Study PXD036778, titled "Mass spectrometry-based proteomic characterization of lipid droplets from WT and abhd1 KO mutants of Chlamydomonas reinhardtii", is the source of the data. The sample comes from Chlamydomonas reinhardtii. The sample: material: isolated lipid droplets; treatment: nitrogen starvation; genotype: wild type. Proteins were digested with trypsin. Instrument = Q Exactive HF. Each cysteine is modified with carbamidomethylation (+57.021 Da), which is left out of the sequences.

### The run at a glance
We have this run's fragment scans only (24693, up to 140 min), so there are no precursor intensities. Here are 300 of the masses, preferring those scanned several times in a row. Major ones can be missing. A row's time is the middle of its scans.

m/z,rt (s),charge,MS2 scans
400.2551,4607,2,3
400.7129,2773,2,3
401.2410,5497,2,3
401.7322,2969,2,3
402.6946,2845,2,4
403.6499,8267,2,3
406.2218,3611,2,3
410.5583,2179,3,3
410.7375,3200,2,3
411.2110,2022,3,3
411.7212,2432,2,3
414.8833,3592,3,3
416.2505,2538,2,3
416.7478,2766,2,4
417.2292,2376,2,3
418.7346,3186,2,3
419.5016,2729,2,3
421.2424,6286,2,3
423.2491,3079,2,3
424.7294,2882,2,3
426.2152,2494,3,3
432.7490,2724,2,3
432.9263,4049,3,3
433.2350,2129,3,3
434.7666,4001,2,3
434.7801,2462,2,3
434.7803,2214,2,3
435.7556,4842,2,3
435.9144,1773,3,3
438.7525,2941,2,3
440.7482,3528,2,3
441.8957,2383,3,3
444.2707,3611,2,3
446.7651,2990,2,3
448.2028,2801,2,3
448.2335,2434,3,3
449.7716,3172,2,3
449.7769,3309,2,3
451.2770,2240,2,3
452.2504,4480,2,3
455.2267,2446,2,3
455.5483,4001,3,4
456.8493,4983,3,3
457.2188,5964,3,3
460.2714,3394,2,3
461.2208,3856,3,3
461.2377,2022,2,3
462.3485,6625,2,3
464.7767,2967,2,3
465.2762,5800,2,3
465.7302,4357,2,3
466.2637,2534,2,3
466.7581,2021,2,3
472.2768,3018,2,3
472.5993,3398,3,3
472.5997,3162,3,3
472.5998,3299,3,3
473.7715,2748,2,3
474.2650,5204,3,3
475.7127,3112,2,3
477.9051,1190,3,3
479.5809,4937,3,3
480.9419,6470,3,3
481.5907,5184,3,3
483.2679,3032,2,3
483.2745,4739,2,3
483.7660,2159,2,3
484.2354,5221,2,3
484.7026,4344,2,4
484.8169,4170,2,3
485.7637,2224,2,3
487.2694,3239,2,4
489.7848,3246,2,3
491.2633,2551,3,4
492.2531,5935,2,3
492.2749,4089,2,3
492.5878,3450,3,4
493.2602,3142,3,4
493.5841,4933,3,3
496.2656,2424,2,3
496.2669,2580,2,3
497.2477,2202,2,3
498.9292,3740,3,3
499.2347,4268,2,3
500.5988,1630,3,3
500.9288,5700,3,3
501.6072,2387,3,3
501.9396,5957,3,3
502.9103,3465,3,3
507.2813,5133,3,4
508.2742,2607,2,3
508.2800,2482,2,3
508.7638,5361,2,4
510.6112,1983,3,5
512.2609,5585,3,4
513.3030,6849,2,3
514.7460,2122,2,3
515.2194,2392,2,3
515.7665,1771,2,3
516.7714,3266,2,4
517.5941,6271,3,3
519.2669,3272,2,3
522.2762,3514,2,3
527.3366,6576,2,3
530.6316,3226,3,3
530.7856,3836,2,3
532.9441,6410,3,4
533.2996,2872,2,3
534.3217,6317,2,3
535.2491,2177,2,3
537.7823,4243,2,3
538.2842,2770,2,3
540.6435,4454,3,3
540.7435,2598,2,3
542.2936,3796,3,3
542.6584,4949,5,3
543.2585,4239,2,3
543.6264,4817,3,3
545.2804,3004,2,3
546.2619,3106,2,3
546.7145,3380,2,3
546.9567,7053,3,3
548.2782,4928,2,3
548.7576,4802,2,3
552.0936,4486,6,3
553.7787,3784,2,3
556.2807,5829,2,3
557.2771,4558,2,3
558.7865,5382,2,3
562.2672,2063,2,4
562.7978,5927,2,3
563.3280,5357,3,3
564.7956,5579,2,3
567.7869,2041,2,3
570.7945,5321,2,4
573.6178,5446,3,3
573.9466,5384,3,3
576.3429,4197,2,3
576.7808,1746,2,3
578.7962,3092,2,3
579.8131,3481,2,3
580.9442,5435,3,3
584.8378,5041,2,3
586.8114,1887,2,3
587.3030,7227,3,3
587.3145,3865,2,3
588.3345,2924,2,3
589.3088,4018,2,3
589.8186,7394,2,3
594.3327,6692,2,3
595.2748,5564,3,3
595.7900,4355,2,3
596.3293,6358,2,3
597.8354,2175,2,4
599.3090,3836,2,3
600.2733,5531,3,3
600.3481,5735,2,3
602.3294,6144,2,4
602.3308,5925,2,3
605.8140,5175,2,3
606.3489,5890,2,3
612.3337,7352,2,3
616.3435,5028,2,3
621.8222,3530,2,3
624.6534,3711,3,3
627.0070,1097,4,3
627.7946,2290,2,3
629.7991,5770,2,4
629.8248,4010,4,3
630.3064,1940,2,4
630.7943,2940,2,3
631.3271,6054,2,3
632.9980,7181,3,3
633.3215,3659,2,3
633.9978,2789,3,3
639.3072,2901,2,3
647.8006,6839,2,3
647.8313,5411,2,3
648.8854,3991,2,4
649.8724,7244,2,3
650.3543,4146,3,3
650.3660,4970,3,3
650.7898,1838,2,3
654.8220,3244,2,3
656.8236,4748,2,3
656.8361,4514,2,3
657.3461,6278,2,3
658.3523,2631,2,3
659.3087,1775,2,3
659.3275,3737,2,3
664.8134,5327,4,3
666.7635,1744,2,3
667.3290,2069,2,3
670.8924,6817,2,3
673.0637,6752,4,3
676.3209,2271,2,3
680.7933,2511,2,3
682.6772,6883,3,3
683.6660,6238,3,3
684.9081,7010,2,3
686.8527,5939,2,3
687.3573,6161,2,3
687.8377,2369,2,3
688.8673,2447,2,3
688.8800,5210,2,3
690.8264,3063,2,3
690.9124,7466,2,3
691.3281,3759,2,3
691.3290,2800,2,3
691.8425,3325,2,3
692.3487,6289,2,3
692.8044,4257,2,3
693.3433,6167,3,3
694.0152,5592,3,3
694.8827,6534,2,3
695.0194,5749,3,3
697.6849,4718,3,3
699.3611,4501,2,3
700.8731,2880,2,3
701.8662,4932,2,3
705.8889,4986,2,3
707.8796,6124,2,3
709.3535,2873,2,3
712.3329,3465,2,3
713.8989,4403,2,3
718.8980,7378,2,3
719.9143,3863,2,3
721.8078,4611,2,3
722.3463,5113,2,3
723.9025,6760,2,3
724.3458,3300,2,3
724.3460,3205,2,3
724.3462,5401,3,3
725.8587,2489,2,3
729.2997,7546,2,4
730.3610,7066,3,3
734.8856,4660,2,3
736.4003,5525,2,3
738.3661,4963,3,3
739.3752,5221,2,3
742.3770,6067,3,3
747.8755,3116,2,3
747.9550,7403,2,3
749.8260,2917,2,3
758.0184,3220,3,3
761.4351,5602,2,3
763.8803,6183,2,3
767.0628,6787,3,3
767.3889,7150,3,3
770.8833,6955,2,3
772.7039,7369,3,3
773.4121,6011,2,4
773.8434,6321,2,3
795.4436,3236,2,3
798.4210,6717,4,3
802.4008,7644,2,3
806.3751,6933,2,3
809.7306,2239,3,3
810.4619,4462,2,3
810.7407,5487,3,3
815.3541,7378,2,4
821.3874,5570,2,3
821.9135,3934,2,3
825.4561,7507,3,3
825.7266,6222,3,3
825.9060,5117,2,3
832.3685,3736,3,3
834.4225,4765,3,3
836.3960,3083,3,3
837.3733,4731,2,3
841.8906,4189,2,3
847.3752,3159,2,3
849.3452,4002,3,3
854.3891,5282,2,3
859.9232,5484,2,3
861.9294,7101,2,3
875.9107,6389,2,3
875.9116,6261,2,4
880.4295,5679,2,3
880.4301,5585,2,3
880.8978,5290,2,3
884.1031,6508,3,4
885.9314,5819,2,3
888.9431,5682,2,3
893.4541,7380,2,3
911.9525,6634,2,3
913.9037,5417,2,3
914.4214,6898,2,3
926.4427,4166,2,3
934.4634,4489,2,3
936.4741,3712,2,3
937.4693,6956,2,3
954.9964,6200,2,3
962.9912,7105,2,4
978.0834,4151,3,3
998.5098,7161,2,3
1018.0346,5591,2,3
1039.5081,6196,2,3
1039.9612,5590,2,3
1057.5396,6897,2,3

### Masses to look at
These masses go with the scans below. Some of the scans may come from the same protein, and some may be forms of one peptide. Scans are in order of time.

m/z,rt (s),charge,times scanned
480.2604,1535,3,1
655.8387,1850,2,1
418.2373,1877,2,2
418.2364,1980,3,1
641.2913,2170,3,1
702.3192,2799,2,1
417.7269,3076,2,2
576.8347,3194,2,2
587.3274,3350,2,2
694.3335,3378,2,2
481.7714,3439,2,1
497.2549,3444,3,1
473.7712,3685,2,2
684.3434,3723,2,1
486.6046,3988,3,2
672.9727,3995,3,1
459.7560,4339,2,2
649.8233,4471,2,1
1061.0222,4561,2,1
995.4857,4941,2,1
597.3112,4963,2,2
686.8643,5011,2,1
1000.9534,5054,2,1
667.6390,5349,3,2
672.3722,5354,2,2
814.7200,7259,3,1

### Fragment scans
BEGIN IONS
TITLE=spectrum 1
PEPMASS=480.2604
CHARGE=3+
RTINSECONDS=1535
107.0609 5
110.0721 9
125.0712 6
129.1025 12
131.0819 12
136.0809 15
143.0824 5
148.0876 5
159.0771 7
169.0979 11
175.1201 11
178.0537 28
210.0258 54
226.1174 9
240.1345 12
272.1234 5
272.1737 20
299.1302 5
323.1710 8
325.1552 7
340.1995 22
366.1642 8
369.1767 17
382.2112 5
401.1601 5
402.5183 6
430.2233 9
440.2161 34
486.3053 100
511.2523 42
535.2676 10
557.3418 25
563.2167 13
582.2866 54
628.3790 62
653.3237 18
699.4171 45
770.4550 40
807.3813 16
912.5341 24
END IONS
Annotated peaks:
486.3053  y4
557.3418  y5
628.3790  y6
699.4171  y7
770.4550  y8
912.5341  y10
159.0771  b2
129.1025  y1-H2O
131.0819  a2
240.1345  internal-APA
272.1234  internal-AAE
340.1995  internal-PNK
369.1767  internal-PAAE
440.2161  internal-PAAEA
511.2523  internal-PAAEAA
Sequence: SAPAAEAAAAAAPNKK (0.90)

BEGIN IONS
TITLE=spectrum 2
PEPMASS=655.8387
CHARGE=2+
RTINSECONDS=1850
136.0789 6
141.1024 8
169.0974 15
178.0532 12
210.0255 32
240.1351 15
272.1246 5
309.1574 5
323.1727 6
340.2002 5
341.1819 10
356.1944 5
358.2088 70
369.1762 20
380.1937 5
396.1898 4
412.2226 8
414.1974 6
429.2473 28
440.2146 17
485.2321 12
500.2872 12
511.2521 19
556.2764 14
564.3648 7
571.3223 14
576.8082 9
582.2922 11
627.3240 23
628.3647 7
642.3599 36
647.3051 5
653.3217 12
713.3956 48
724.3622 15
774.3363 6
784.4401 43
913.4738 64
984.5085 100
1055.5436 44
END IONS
Against scan 1, the neutral mass is about 128.10 Da lighter. Moved by the same mass: scan 1's y4 to 358.2088 (y3 here), y5 to 429.2473 (y4 here), y6 to 500.2872 (y5 here), y7 to 571.3223 (y6 here), y8 to 642.3599 (y7 here).
Annotated peaks:
358.2088  y3
429.2473  y4
500.2872  y5
571.3223  y6
642.3599  y7
713.3956  y8
784.4401  y9
913.4738  y10
984.5085  y11
1055.5436  y12
576.8082  y13 2+
340.2002  y3-H2O
341.1819  y3-NH3
412.2226  y4-NH3
309.1574  b4-H2O
380.1937  b5-H2O
141.1024  internal-AP-CO
169.0974  internal-AP
240.1351  internal-APA
272.1246  internal-AAE
369.1762  internal-PAAE
440.2146  internal-PAAEA
511.2521  internal-PAAEAA
Sequence: SAPAAEAAAAAAPNK (0.99)

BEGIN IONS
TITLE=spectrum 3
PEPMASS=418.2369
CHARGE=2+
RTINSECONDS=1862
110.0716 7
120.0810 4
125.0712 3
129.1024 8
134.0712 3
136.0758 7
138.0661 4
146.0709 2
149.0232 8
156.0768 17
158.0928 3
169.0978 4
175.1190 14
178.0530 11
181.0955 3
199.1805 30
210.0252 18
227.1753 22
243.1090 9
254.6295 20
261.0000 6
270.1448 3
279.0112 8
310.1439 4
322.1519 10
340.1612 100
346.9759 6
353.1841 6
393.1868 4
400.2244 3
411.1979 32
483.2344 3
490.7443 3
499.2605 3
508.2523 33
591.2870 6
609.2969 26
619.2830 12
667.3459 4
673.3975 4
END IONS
Annotated peaks:
156.0768  y1
243.1090  y2
340.1612  y3
411.1979  y4
508.2523  y5
254.6295  y5 2+
609.2969  y6
227.1753  b2
138.0661  y1-H2O
322.1519  y3-H2O
393.1868  y4-H2O
591.2870  y6-H2O
199.1805  a2
169.0978  internal-PA
270.1448  internal-TPA
353.1841  internal-PAPS
110.0716  H immonium
Sequence: LLTPAPSH (0.99)

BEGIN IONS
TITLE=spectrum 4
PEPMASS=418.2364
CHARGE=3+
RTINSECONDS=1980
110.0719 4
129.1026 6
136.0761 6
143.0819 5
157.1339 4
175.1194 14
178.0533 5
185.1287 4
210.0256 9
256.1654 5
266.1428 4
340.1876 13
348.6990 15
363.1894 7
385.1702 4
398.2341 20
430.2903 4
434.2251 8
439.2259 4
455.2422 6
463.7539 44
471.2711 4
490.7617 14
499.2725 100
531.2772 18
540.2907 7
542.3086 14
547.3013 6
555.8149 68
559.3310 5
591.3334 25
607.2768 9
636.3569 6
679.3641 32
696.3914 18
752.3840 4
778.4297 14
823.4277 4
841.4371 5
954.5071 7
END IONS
Annotated peaks:
175.1194  y1
430.2903  y3
559.3310  y4
696.3914  y5
348.6990  y5 2+
398.2341  y6 2+
463.7539  y7 2+
499.2725  y8 2+
555.8149  y9 2+
591.3334  y10 2+
143.0819  b2
256.1654  b3
542.3086  y4-NH3
679.3641  y5-NH3
340.1876  y5-NH3 2+
778.4297  y6-NH3
455.2422  y7-NH3 2+
490.7617  y8-NH3 2+
547.3013  y9-NH3 2+
531.2772  b10-NH3 2+
157.1339  internal-AL-CO
185.1287  internal-AL
110.0719  H immonium
Sequence: AALAMVHEVRR (0.99)

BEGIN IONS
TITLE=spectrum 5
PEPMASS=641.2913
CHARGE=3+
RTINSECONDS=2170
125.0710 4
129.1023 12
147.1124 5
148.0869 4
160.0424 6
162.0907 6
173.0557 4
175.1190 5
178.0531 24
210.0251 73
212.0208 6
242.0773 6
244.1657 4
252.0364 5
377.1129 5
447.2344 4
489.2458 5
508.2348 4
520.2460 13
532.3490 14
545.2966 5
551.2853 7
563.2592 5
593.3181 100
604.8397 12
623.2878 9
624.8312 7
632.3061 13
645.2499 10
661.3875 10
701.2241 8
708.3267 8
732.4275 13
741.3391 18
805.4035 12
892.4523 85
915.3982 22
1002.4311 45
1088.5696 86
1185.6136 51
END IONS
Annotated peaks:
147.1124  y1
532.3490  y5
661.3875  y6
732.4275  y7
892.4523  y8
1088.5696  y10
1185.6136  y11
593.3181  y11 2+
173.0557  b2
129.1023  y1-H2O
242.0773  b3-H2O
377.1129  internal-CES
Sequence: DGSTCESPPVCAEGSLKK (0.90)

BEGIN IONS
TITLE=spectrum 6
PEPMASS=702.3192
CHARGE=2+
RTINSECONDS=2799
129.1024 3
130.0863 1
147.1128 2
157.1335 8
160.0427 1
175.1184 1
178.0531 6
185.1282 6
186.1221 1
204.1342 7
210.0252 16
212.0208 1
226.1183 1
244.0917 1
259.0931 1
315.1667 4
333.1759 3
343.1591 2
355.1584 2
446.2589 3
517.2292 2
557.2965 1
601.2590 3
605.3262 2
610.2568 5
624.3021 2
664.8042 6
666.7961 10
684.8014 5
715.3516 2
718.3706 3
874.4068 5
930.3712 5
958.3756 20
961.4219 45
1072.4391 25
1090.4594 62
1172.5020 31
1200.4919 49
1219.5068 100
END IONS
Annotated peaks: none
Sequence: unidentified

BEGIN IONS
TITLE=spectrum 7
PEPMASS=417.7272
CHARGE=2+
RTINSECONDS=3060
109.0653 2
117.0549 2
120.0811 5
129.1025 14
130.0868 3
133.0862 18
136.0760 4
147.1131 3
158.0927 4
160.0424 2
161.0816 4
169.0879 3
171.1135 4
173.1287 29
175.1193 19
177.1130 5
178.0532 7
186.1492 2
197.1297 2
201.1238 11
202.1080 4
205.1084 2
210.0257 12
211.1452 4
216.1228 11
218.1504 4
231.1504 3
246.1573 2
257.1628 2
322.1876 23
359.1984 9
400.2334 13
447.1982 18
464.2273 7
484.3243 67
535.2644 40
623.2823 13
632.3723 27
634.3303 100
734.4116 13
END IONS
Annotated peaks:
175.1193  y1
246.1573  y2
464.2273  y3
535.2644  y4
634.3303  y5
201.1238  b2
158.0927  y1-NH3
447.1982  y3-NH3
173.1287  a2
171.1135  internal-VA
Sequence: SIVAW[Dioxidation]AR (0.90)

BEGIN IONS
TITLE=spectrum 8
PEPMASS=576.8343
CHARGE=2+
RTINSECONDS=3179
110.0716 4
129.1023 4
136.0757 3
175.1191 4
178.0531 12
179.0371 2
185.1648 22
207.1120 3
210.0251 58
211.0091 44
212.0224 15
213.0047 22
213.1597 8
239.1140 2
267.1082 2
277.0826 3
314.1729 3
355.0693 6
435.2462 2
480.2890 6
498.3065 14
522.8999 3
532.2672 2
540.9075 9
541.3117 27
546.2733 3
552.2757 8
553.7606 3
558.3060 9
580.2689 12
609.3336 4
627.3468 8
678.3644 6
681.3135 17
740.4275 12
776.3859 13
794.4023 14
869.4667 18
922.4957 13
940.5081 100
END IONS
Annotated peaks:
498.3065  y4
627.3468  y5
314.1729  y5 2+
740.4275  y6
869.4667  y7
435.2462  y7 2+
940.5081  y8
213.1597  b2
129.1023  y1-H2O
480.2890  y4-H2O
609.3336  y5-H2O
922.4957  y8-H2O
185.1648  a2
239.1140  internal-HT
267.1082  internal-EH
110.0716  H immonium
Sequence: VIAEIEHTLK (0.99)

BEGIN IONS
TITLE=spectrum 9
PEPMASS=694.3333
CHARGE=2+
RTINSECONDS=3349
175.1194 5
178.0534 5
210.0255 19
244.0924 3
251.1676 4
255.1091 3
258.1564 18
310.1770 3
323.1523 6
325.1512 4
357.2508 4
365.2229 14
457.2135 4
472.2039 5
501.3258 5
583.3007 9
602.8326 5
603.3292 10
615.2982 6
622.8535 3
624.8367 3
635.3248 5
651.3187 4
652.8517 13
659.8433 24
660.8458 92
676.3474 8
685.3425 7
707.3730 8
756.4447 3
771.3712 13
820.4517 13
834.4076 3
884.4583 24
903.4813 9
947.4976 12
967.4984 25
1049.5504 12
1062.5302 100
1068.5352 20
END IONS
Annotated peaks:
310.1770  y2
457.2135  y3
771.3712  y6
884.4583  y7
615.2982  y10 2+
707.3730  y6-CH4SO
967.4984  y8-CH4SO
1068.5352  y9-CH4SO
583.3007  y10-CH4SO 2+
Sequence: GTPTM[Oxidation]LNSLM[Oxidation]YK (0.90)

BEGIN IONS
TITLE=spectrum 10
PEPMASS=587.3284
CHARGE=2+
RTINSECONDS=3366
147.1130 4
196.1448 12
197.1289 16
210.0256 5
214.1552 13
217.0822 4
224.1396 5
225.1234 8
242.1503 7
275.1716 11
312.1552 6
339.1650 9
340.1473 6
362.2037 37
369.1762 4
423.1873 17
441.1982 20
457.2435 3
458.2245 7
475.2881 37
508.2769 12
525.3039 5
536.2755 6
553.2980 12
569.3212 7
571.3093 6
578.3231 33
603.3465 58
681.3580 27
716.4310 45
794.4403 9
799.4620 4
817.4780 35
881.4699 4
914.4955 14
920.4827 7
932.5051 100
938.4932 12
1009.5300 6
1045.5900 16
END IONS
Annotated peaks:
147.1130  y1
275.1716  y3
362.2037  y4
475.2881  y5
603.3465  y6
716.4310  y7
817.4780  y8
932.5051  y9
1045.5900  y10
242.1503  b2
458.2245  b4
571.3093  b5
799.4620  y8-H2O
914.4955  y9-H2O
224.1396  b2-H2O
225.1234  b2-NH3
339.1650  b3-H2O
340.1473  b3-NH3
441.1982  b4-NH3
553.2980  b5-H2O
681.3580  b6-H2O
794.4403  b7-H2O
881.4699  b8-H2O
938.4932  b9-H2O
1009.5300  b10-H2O
214.1552  a2
578.3231  prec-H2O 2+
217.0822  internal-DT
Sequence: QLDTIQLSGAK (0.99)

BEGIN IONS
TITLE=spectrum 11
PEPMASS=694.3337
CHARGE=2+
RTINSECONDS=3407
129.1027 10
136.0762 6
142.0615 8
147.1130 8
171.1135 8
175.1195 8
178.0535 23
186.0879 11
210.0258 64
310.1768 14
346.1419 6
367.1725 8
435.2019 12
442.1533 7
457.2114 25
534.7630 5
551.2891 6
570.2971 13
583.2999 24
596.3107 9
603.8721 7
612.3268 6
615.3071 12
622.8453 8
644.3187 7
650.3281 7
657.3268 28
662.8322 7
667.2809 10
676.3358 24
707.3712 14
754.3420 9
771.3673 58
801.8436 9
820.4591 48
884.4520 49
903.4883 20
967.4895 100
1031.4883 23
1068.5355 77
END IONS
The same precursor as scan 9. Shared peaks include scan 9's y2, y3, y6, y7 and y10 2+.
Annotated peaks:
147.1130  y1
310.1768  y2
457.2114  y3
570.2971  y4
657.3268  y5
771.3673  y6
884.4520  y7
1031.4883  y8
615.3071  y10 2+
129.1027  y1-H2O
707.3712  y6-CH4SO
754.3420  y6-NH3
820.4591  y7-CH4SO
967.4895  y8-CH4SO
1068.5355  y9-CH4SO
583.2999  y10-CH4SO 2+
346.1419  internal-PTM[Oxidation]
136.0762  Y immonium
Sequence: GTPTM[Oxidation]LNSLM[Oxidation]YK (0.99)

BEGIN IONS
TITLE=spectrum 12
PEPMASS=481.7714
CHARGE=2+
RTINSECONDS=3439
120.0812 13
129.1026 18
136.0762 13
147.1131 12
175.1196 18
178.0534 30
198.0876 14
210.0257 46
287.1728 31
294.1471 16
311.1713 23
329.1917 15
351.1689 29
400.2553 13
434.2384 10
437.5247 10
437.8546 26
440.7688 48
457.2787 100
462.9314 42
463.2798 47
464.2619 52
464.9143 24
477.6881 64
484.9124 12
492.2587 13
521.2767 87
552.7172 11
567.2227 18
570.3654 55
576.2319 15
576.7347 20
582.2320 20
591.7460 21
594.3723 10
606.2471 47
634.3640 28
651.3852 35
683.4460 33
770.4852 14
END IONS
Annotated peaks:
147.1131  y1
294.1471  y2
351.1689  y3
464.2619  y4
521.2767  y5
634.3640  y6
129.1026  y1-H2O
287.1728  y3-CH4SO
400.2553  y4-CH4SO
457.2787  y5-CH4SO
570.3654  y6-CH4SO
683.4460  y7-CH4SO
198.0876  b2-H2O
311.1713  b3-H2O
594.3723  b6-H2O
651.3852  b7-H2O
Sequence: QSLLGIGM[Oxidation]K (0.99)

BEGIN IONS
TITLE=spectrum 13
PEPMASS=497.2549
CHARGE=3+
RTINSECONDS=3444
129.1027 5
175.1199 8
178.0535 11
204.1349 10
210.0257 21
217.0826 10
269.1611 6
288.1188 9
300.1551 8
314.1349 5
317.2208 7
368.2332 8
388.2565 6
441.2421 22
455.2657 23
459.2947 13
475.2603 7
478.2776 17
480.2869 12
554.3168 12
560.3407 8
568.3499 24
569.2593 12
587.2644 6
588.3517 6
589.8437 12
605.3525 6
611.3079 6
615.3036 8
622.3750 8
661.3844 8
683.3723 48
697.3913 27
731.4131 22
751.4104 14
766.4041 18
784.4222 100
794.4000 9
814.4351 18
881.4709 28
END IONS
Annotated peaks:
204.1349  y2
317.2208  y3
388.2565  y4
459.2947  y5
560.3407  y6
661.3844  y7
217.0826  b2
288.1188  b3
587.2644  b6
129.1027  y1-H2O
814.4351  y9-H2O
569.2593  b6-H2O
Sequence: TDALDAAGNTTAAIGK (0.99)

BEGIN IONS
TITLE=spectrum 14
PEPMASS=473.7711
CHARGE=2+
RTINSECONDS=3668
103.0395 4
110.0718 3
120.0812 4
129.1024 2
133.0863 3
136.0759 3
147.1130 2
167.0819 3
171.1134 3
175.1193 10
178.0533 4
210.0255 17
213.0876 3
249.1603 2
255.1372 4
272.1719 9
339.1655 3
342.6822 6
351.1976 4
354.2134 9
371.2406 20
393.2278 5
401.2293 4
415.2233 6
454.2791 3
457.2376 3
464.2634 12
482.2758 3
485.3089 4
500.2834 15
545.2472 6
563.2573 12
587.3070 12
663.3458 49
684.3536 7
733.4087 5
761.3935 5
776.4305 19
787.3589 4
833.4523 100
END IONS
Annotated peaks:
175.1193  y1
371.2406  y3
500.2834  y4
663.3458  y5
776.4305  y6
833.4523  y7
171.1134  b2
354.2134  y3-NH3
482.2758  y4-H2O
136.0759  Y immonium
Sequence: IGLYEPVR (0.99)

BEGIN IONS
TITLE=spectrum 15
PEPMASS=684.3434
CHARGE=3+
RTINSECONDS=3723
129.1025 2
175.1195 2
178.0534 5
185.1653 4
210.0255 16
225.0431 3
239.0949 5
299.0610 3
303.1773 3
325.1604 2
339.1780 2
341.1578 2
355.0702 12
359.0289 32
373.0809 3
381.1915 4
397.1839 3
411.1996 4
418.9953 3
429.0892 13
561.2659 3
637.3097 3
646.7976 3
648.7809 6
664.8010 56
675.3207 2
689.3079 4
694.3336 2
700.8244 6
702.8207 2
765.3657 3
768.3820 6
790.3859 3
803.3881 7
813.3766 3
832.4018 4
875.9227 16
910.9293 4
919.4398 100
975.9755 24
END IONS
Annotated peaks:
175.1195  y1
303.1773  y2
561.2659  y4
803.3881  y6
768.3820  y12 2+
832.4018  y13 2+
875.9227  y14 2+
919.4398  y15 2+
975.9755  y16 2+
910.9293  y15-NH3 2+
185.1653  a2
Sequence: VLSSQNGREYLLEEEQR selected as M+1 (0.99)

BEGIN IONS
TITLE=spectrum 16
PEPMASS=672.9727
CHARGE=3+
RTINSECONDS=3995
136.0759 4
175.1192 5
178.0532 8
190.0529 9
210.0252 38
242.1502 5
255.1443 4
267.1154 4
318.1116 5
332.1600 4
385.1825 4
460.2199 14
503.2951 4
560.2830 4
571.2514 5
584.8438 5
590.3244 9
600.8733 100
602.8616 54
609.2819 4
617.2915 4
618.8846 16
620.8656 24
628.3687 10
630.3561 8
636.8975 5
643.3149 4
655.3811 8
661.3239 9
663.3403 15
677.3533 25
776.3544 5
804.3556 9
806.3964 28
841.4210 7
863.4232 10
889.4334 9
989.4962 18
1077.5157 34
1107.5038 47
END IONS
Annotated peaks:
175.1192  y1
503.2951  y5
590.3244  y6
677.3533  y7
806.3964  y8
571.2514  y11 2+
190.0529  b1
318.1116  b2
889.4334  y9-CH4SO
1077.5157  y11-CH4SO
136.0759  Y immonium
Sequence: [Acetyl]-M[Oxidation]QPAYQVSTM[Oxidation]ESSSGLAR (0.90)

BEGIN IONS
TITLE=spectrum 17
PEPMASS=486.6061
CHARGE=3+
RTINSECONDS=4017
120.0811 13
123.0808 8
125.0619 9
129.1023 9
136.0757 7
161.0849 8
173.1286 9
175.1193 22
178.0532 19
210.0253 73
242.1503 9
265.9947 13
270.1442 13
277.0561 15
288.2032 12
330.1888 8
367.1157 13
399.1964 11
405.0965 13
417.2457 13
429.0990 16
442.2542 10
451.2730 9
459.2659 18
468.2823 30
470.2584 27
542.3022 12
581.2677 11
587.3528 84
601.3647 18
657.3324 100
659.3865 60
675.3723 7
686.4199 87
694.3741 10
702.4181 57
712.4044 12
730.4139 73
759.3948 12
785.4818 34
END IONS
Annotated peaks:
175.1193  y1
288.2032  y2
417.2457  y3
601.3647  y5
702.4181  y6
542.3022  b5
657.3324  b6
120.0811  b2-NH3 2+
Sequence: RVSAQDVTLAELR (0.99)

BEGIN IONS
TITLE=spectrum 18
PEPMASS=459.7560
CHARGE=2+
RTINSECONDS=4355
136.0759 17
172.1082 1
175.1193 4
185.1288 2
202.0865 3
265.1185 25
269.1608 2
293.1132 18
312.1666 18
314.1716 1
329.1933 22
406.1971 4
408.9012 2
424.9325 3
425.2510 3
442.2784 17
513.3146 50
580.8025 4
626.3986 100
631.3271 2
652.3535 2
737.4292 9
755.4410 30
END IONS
Annotated peaks:
175.1193  y1
329.1933  y3
442.2784  y4
513.3146  y5
626.3986  y6
755.4410  y7
293.1132  b2
406.1971  b3
312.1666  y3-NH3
425.2510  y4-NH3
737.4292  y7-H2O
265.1185  a2
185.1288  internal-LA
314.1716  internal-ELA
136.0759  Y immonium
Sequence: YELALPGR (0.99)

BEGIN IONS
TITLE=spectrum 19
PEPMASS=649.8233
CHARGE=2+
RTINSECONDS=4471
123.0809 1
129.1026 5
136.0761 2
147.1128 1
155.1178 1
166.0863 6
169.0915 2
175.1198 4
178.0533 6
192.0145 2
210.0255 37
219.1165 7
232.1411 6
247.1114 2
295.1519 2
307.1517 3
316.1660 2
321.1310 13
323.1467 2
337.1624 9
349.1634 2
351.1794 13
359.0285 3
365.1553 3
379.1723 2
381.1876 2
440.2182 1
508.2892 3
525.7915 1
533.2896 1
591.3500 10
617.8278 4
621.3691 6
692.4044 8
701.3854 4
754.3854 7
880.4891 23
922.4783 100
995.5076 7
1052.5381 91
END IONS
Annotated peaks:
175.1198  y1
508.2892  y4
621.3691  y5
692.4044  y6
880.4891  y8
995.5076  y9
1052.5381  y10
247.1114  b2
219.1165  a2
617.8278  prec-CH4SO 2+
Sequence: VM[Oxidation]GDSTALSFVR (0.99)

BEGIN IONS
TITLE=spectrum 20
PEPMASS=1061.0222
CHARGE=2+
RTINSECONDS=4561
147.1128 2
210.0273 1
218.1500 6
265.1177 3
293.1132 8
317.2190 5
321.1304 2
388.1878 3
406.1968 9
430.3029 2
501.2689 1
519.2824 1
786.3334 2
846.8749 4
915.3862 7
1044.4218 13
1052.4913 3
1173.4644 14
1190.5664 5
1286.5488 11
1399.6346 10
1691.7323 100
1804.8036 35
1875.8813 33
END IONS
Annotated peaks:
147.1128  y1
218.1500  y2
317.2190  y3
430.3029  y4
293.1132  b2
406.1968  b3
519.2824  b4
1190.5664  b9
1691.7323  b14
388.1878  b3-H2O
501.2689  b4-H2O
265.1177  a2
Sequence: EYLLEEEQRGGEEEIVAK (0.90)

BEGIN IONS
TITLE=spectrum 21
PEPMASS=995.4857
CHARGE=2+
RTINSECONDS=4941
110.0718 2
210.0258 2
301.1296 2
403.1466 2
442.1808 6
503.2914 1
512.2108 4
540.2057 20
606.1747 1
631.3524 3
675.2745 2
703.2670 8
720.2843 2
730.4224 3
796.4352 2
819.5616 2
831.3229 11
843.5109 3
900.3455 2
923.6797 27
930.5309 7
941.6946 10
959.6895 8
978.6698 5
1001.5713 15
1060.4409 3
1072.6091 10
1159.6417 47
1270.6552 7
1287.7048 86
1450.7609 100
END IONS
Annotated peaks:
503.2914  y4
631.3524  y5
730.4224  y6
843.5109  y7
930.5309  y8
1001.5713  y9
1072.6091  y10
1159.6417  y11
1287.7048  y12
1450.7609  y13
403.1466  b4
540.2057  b5
703.2670  b6
831.3229  b7
1060.4409  b10
1270.6552  y12-NH3
900.3455  b8-H2O
512.2108  a5
675.2745  a6
301.1296  internal-HY
110.0718  H immonium
Sequence: [Acetyl]-SSDAHYQSAASLVQTVQR (0.99)

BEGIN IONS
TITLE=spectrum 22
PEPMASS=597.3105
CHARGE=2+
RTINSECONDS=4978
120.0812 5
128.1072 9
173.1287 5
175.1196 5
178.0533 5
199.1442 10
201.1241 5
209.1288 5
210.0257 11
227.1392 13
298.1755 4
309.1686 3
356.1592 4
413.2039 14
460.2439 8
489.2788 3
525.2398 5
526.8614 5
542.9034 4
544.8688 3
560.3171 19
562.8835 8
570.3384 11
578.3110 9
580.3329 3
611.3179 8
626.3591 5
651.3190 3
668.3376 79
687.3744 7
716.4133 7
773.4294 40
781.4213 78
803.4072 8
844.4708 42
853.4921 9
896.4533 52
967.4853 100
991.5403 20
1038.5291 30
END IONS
Annotated peaks:
175.1196  y1
781.4213  y7
896.4533  y8
298.1755  b3
413.2039  b4
Sequence: VPTDYATGTLR (0.90)

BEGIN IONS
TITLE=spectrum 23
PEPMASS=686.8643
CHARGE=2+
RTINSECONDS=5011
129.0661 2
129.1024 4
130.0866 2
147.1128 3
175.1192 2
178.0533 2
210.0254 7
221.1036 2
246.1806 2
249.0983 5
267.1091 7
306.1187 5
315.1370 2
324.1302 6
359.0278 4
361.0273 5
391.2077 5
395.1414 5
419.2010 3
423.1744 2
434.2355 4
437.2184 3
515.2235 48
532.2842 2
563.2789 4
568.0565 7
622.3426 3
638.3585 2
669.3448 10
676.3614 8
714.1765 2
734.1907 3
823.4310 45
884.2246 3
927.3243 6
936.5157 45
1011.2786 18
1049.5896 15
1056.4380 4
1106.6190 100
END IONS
Annotated peaks:
175.1192  y1
434.2355  y4
563.2789  y5
676.3614  y6
823.4310  y7
936.5157  y8
1049.5896  y9
1106.6190  y10
622.3426  y11 2+
267.1091  b2
324.1302  b3
437.2184  b4
249.0983  b2-H2O
306.1187  b3-H2O
419.2010  b4-H2O
532.2842  b5-H2O
Sequence: EHGLIFLETSAR (0.99)

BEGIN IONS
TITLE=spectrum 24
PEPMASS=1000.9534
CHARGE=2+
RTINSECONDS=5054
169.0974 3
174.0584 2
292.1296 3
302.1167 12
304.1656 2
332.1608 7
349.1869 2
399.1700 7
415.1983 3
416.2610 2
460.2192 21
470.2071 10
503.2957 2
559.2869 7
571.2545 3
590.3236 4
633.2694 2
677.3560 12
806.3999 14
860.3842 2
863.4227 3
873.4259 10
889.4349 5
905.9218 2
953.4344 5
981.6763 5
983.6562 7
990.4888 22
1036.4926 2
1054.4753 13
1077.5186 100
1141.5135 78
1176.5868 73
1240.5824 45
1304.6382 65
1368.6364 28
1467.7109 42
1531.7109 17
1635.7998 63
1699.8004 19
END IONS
Against scan 16, this peptide measures about 16.00 Da lighter. Recurring here: that scan's y5, y6, y7, y8 and y11 2+.
Annotated peaks:
416.2610  y4
503.2957  y5
590.3236  y6
677.3560  y7
806.3999  y8
953.4344  y9
1054.4753  y10
1141.5135  y11
571.2545  y11 2+
1240.5824  y12
1368.6364  y13
1531.7109  y14
1699.8004  y16
174.0584  b1
302.1167  b2
399.1700  b3
470.2071  b4
633.2694  b5
889.4349  y9-CH4SO
990.4888  y10-CH4SO
1077.5186  y11-CH4SO
1176.5868  y12-CH4SO
1304.6382  y13-CH4SO
1467.7109  y14-CH4SO
1635.7998  y16-CH4SO
905.9218  y17-NH3 2+
332.1608  internal-PAY
460.2192  internal-QPAY
559.2869  internal-PAYQV
Sequence: [Acetyl]-MQPAYQVSTM[Oxidation]ESSSGLAR (0.99)

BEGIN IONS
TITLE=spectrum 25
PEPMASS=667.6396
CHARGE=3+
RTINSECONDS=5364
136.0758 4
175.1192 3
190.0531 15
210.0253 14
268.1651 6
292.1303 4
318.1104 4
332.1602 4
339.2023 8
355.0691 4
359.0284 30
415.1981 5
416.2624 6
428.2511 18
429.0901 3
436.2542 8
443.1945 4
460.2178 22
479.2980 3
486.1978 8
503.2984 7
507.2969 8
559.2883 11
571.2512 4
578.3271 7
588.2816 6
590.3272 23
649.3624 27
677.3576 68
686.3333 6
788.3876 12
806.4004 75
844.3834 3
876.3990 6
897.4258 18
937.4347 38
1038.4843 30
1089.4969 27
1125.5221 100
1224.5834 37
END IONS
Same neutral mass as scan 24, at another charge, but 5 min later. A modification may sit on another residue here, which would move the fragments between the two sites. Recurring here: scan 24's y4, y5, y6, y7 and y8.
Annotated peaks:
175.1192  y1
416.2624  y4
503.2984  y5
590.3272  y6
677.3576  y7
806.4004  y8
937.4347  y9
1038.4843  y10
1125.5221  y11
1224.5834  y12
190.0531  b1
318.1104  b2
486.1978  b4
876.3990  b7
788.3876  y8-H2O
460.2178  y9-H2O 2+
897.4258  y17-H2O 2+
292.1303  internal-YQ
332.1602  internal-PAY
559.2883  internal-PAYQV
136.0758  Y immonium
Sequence: [Acetyl]-M[Oxidation]QPAYQVSTMESSSGLAR (0.99)

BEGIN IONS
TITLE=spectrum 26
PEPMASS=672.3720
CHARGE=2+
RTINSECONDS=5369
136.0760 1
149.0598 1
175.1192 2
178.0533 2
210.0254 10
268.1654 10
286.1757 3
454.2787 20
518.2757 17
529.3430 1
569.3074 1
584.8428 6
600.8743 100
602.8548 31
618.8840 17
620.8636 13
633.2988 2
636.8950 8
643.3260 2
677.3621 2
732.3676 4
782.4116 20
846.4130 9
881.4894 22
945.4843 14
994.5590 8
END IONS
Annotated peaks:
175.1192  y1
518.2757  y4
633.2988  y5
732.3676  y6
846.4130  y7
945.4843  y8
286.1757  b3
454.2787  y4-CH4SO
569.3074  y5-CH4SO
782.4116  y7-CH4SO
268.1654  b3-H2O
Sequence: ATLLVNVDPVM[Oxidation]R (0.99)

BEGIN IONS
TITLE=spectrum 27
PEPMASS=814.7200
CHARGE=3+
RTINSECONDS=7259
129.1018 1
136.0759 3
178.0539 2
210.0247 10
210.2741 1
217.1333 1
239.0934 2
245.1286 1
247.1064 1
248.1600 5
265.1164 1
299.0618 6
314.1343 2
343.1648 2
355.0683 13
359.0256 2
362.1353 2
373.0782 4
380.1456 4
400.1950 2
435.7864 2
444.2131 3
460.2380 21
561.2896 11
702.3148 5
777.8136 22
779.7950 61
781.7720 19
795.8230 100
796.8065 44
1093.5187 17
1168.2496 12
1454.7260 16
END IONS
Annotated peaks:
248.1600  y2
460.2380  y4
561.2896  y5
1093.5187  y10
265.1164  b2
380.1456  b3
129.1018  y1-H2O
444.2131  y8-H2O 2+
247.1064  b2-H2O
362.1353  b3-H2O
136.0759  Y immonium
Sequence: YTDVAGVDAVNPFTSCALTPDTK (0.90)

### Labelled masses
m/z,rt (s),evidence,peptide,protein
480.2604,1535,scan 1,SAPAAEAAAAAAPNKK,dolichyl-diphosphooligosaccharide--protein glycotransferase (A0A2K3DJV9)
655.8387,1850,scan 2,SAPAAEAAAAAAPNK,dolichyl-diphosphooligosaccharide--protein glycotransferase (A0A2K3DJV9)
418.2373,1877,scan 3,LLTPAPSH,Uncharacterized protein (A8J1X0)
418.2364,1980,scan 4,AALAMVHEVRR,H(+)-exporting diphosphatase (A8J0B0)
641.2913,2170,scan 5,DGSTCESPPVCAEGSLKK,mtA4
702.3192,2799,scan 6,unassigned,-
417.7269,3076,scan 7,SIVAW[Dioxidation]AR,Uncharacterized protein (A8I9S4)
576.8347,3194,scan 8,VIAEIEHTLK,H(+)-exporting diphosphatase (A8J0B0)
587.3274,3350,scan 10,QLDTIQLSGAK,Uncharacterized protein (A8IWT7)
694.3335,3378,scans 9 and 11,GTPTM[Oxidation]LNSLM[Oxidation]YK,dolichyl-diphosphooligosaccharide--protein glycotransferase (A0A2K3DJV9)
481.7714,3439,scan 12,QSLLGIGM[Oxidation]K,Uncharacterized protein (A8J1X0)
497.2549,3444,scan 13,TDALDAAGNTTAAIGK,H(+)-exporting diphosphatase (A8J0B0)
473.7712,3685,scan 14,IGLYEPVR,Uncharacterized protein (A8J1X0)
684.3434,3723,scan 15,VLSSQNGREYLLEEEQR selected as M+1,H(+)-exporting diphosphatase (A8J0B0)
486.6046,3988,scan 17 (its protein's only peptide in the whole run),RVSAQDVTLAELR,DUF1421 domain-containing protein (A0A2K3D123) (rests on one peptide)
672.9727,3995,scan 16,[Acetyl]-M[Oxidation]QPAYQVSTM[Oxidation]ESSSGLAR,Uncharacterized protein (A8I9S4)
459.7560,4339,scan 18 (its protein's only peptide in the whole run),YELALPGR,COX1 (rests on one peptide)
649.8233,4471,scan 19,VM[Oxidation]GDSTALSFVR,Proline dehydrogenase (A0A2K3E796)
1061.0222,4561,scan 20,EYLLEEEQRGGEEEIVAK,H(+)-exporting diphosphatase (A8J0B0)
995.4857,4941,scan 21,[Acetyl]-SSDAHYQSAASLVQTVQR,dolichyl-diphosphooligosaccharide--protein glycotransferase (A0A2K3DJV9)
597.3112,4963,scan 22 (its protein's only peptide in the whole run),VPTDYATGTLR,Aminotransferase class V domain-containing protein (A0A2K3DJ46) (rests on one peptide)
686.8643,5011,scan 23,EHGLIFLETSAR,YPTC4
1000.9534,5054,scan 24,[Acetyl]-MQPAYQVSTM[Oxidation]ESSSGLAR,Uncharacterized protein (A8I9S4)
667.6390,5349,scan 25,[Acetyl]-M[Oxidation]QPAYQVSTMESSSGLAR,Uncharacterized protein (A8I9S4)
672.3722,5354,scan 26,ATLLVNVDPVM[Oxidation]R,Uncharacterized protein (A8J6H7)
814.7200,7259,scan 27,YTDVAGVDAVNPFTSCALTPDTK,Uncharacterized protein (A0A2K3DCH9)

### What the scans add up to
- Scans 1, 2, 9, 11 and 21: 4 peptides of dolichyl-diphosphooligosaccharide--protein glycotransferase (CHLRE_07g330100v5, A0A2K3DJV9). These scans cover residues 2-19, 458-473 and 666-677 of its 737 residues.
- Scans 3, 12 and 14: 3 peptides of Uncharacterized protein (CHLRE_06g278750v5, A8J1X0). These scans cover residues 88-95, 197-205 and 291-298 of its 298 residues.
- Scans 4, 8, 13, 15 and 20: 5 peptides of H(+)-exporting diphosphatase (CHLRE_09g394436v5, A8J0B0). These scans cover residues 40-65, 335-344, 515-530 and 591-601 of its 763 residues.
- Scans 7, 16, 24 and 25: 2 peptides of Uncharacterized protein (CHLRE_02g073600v5, A8I9S4). These scans cover residues 1-18 and 59-65 of its 72 residues.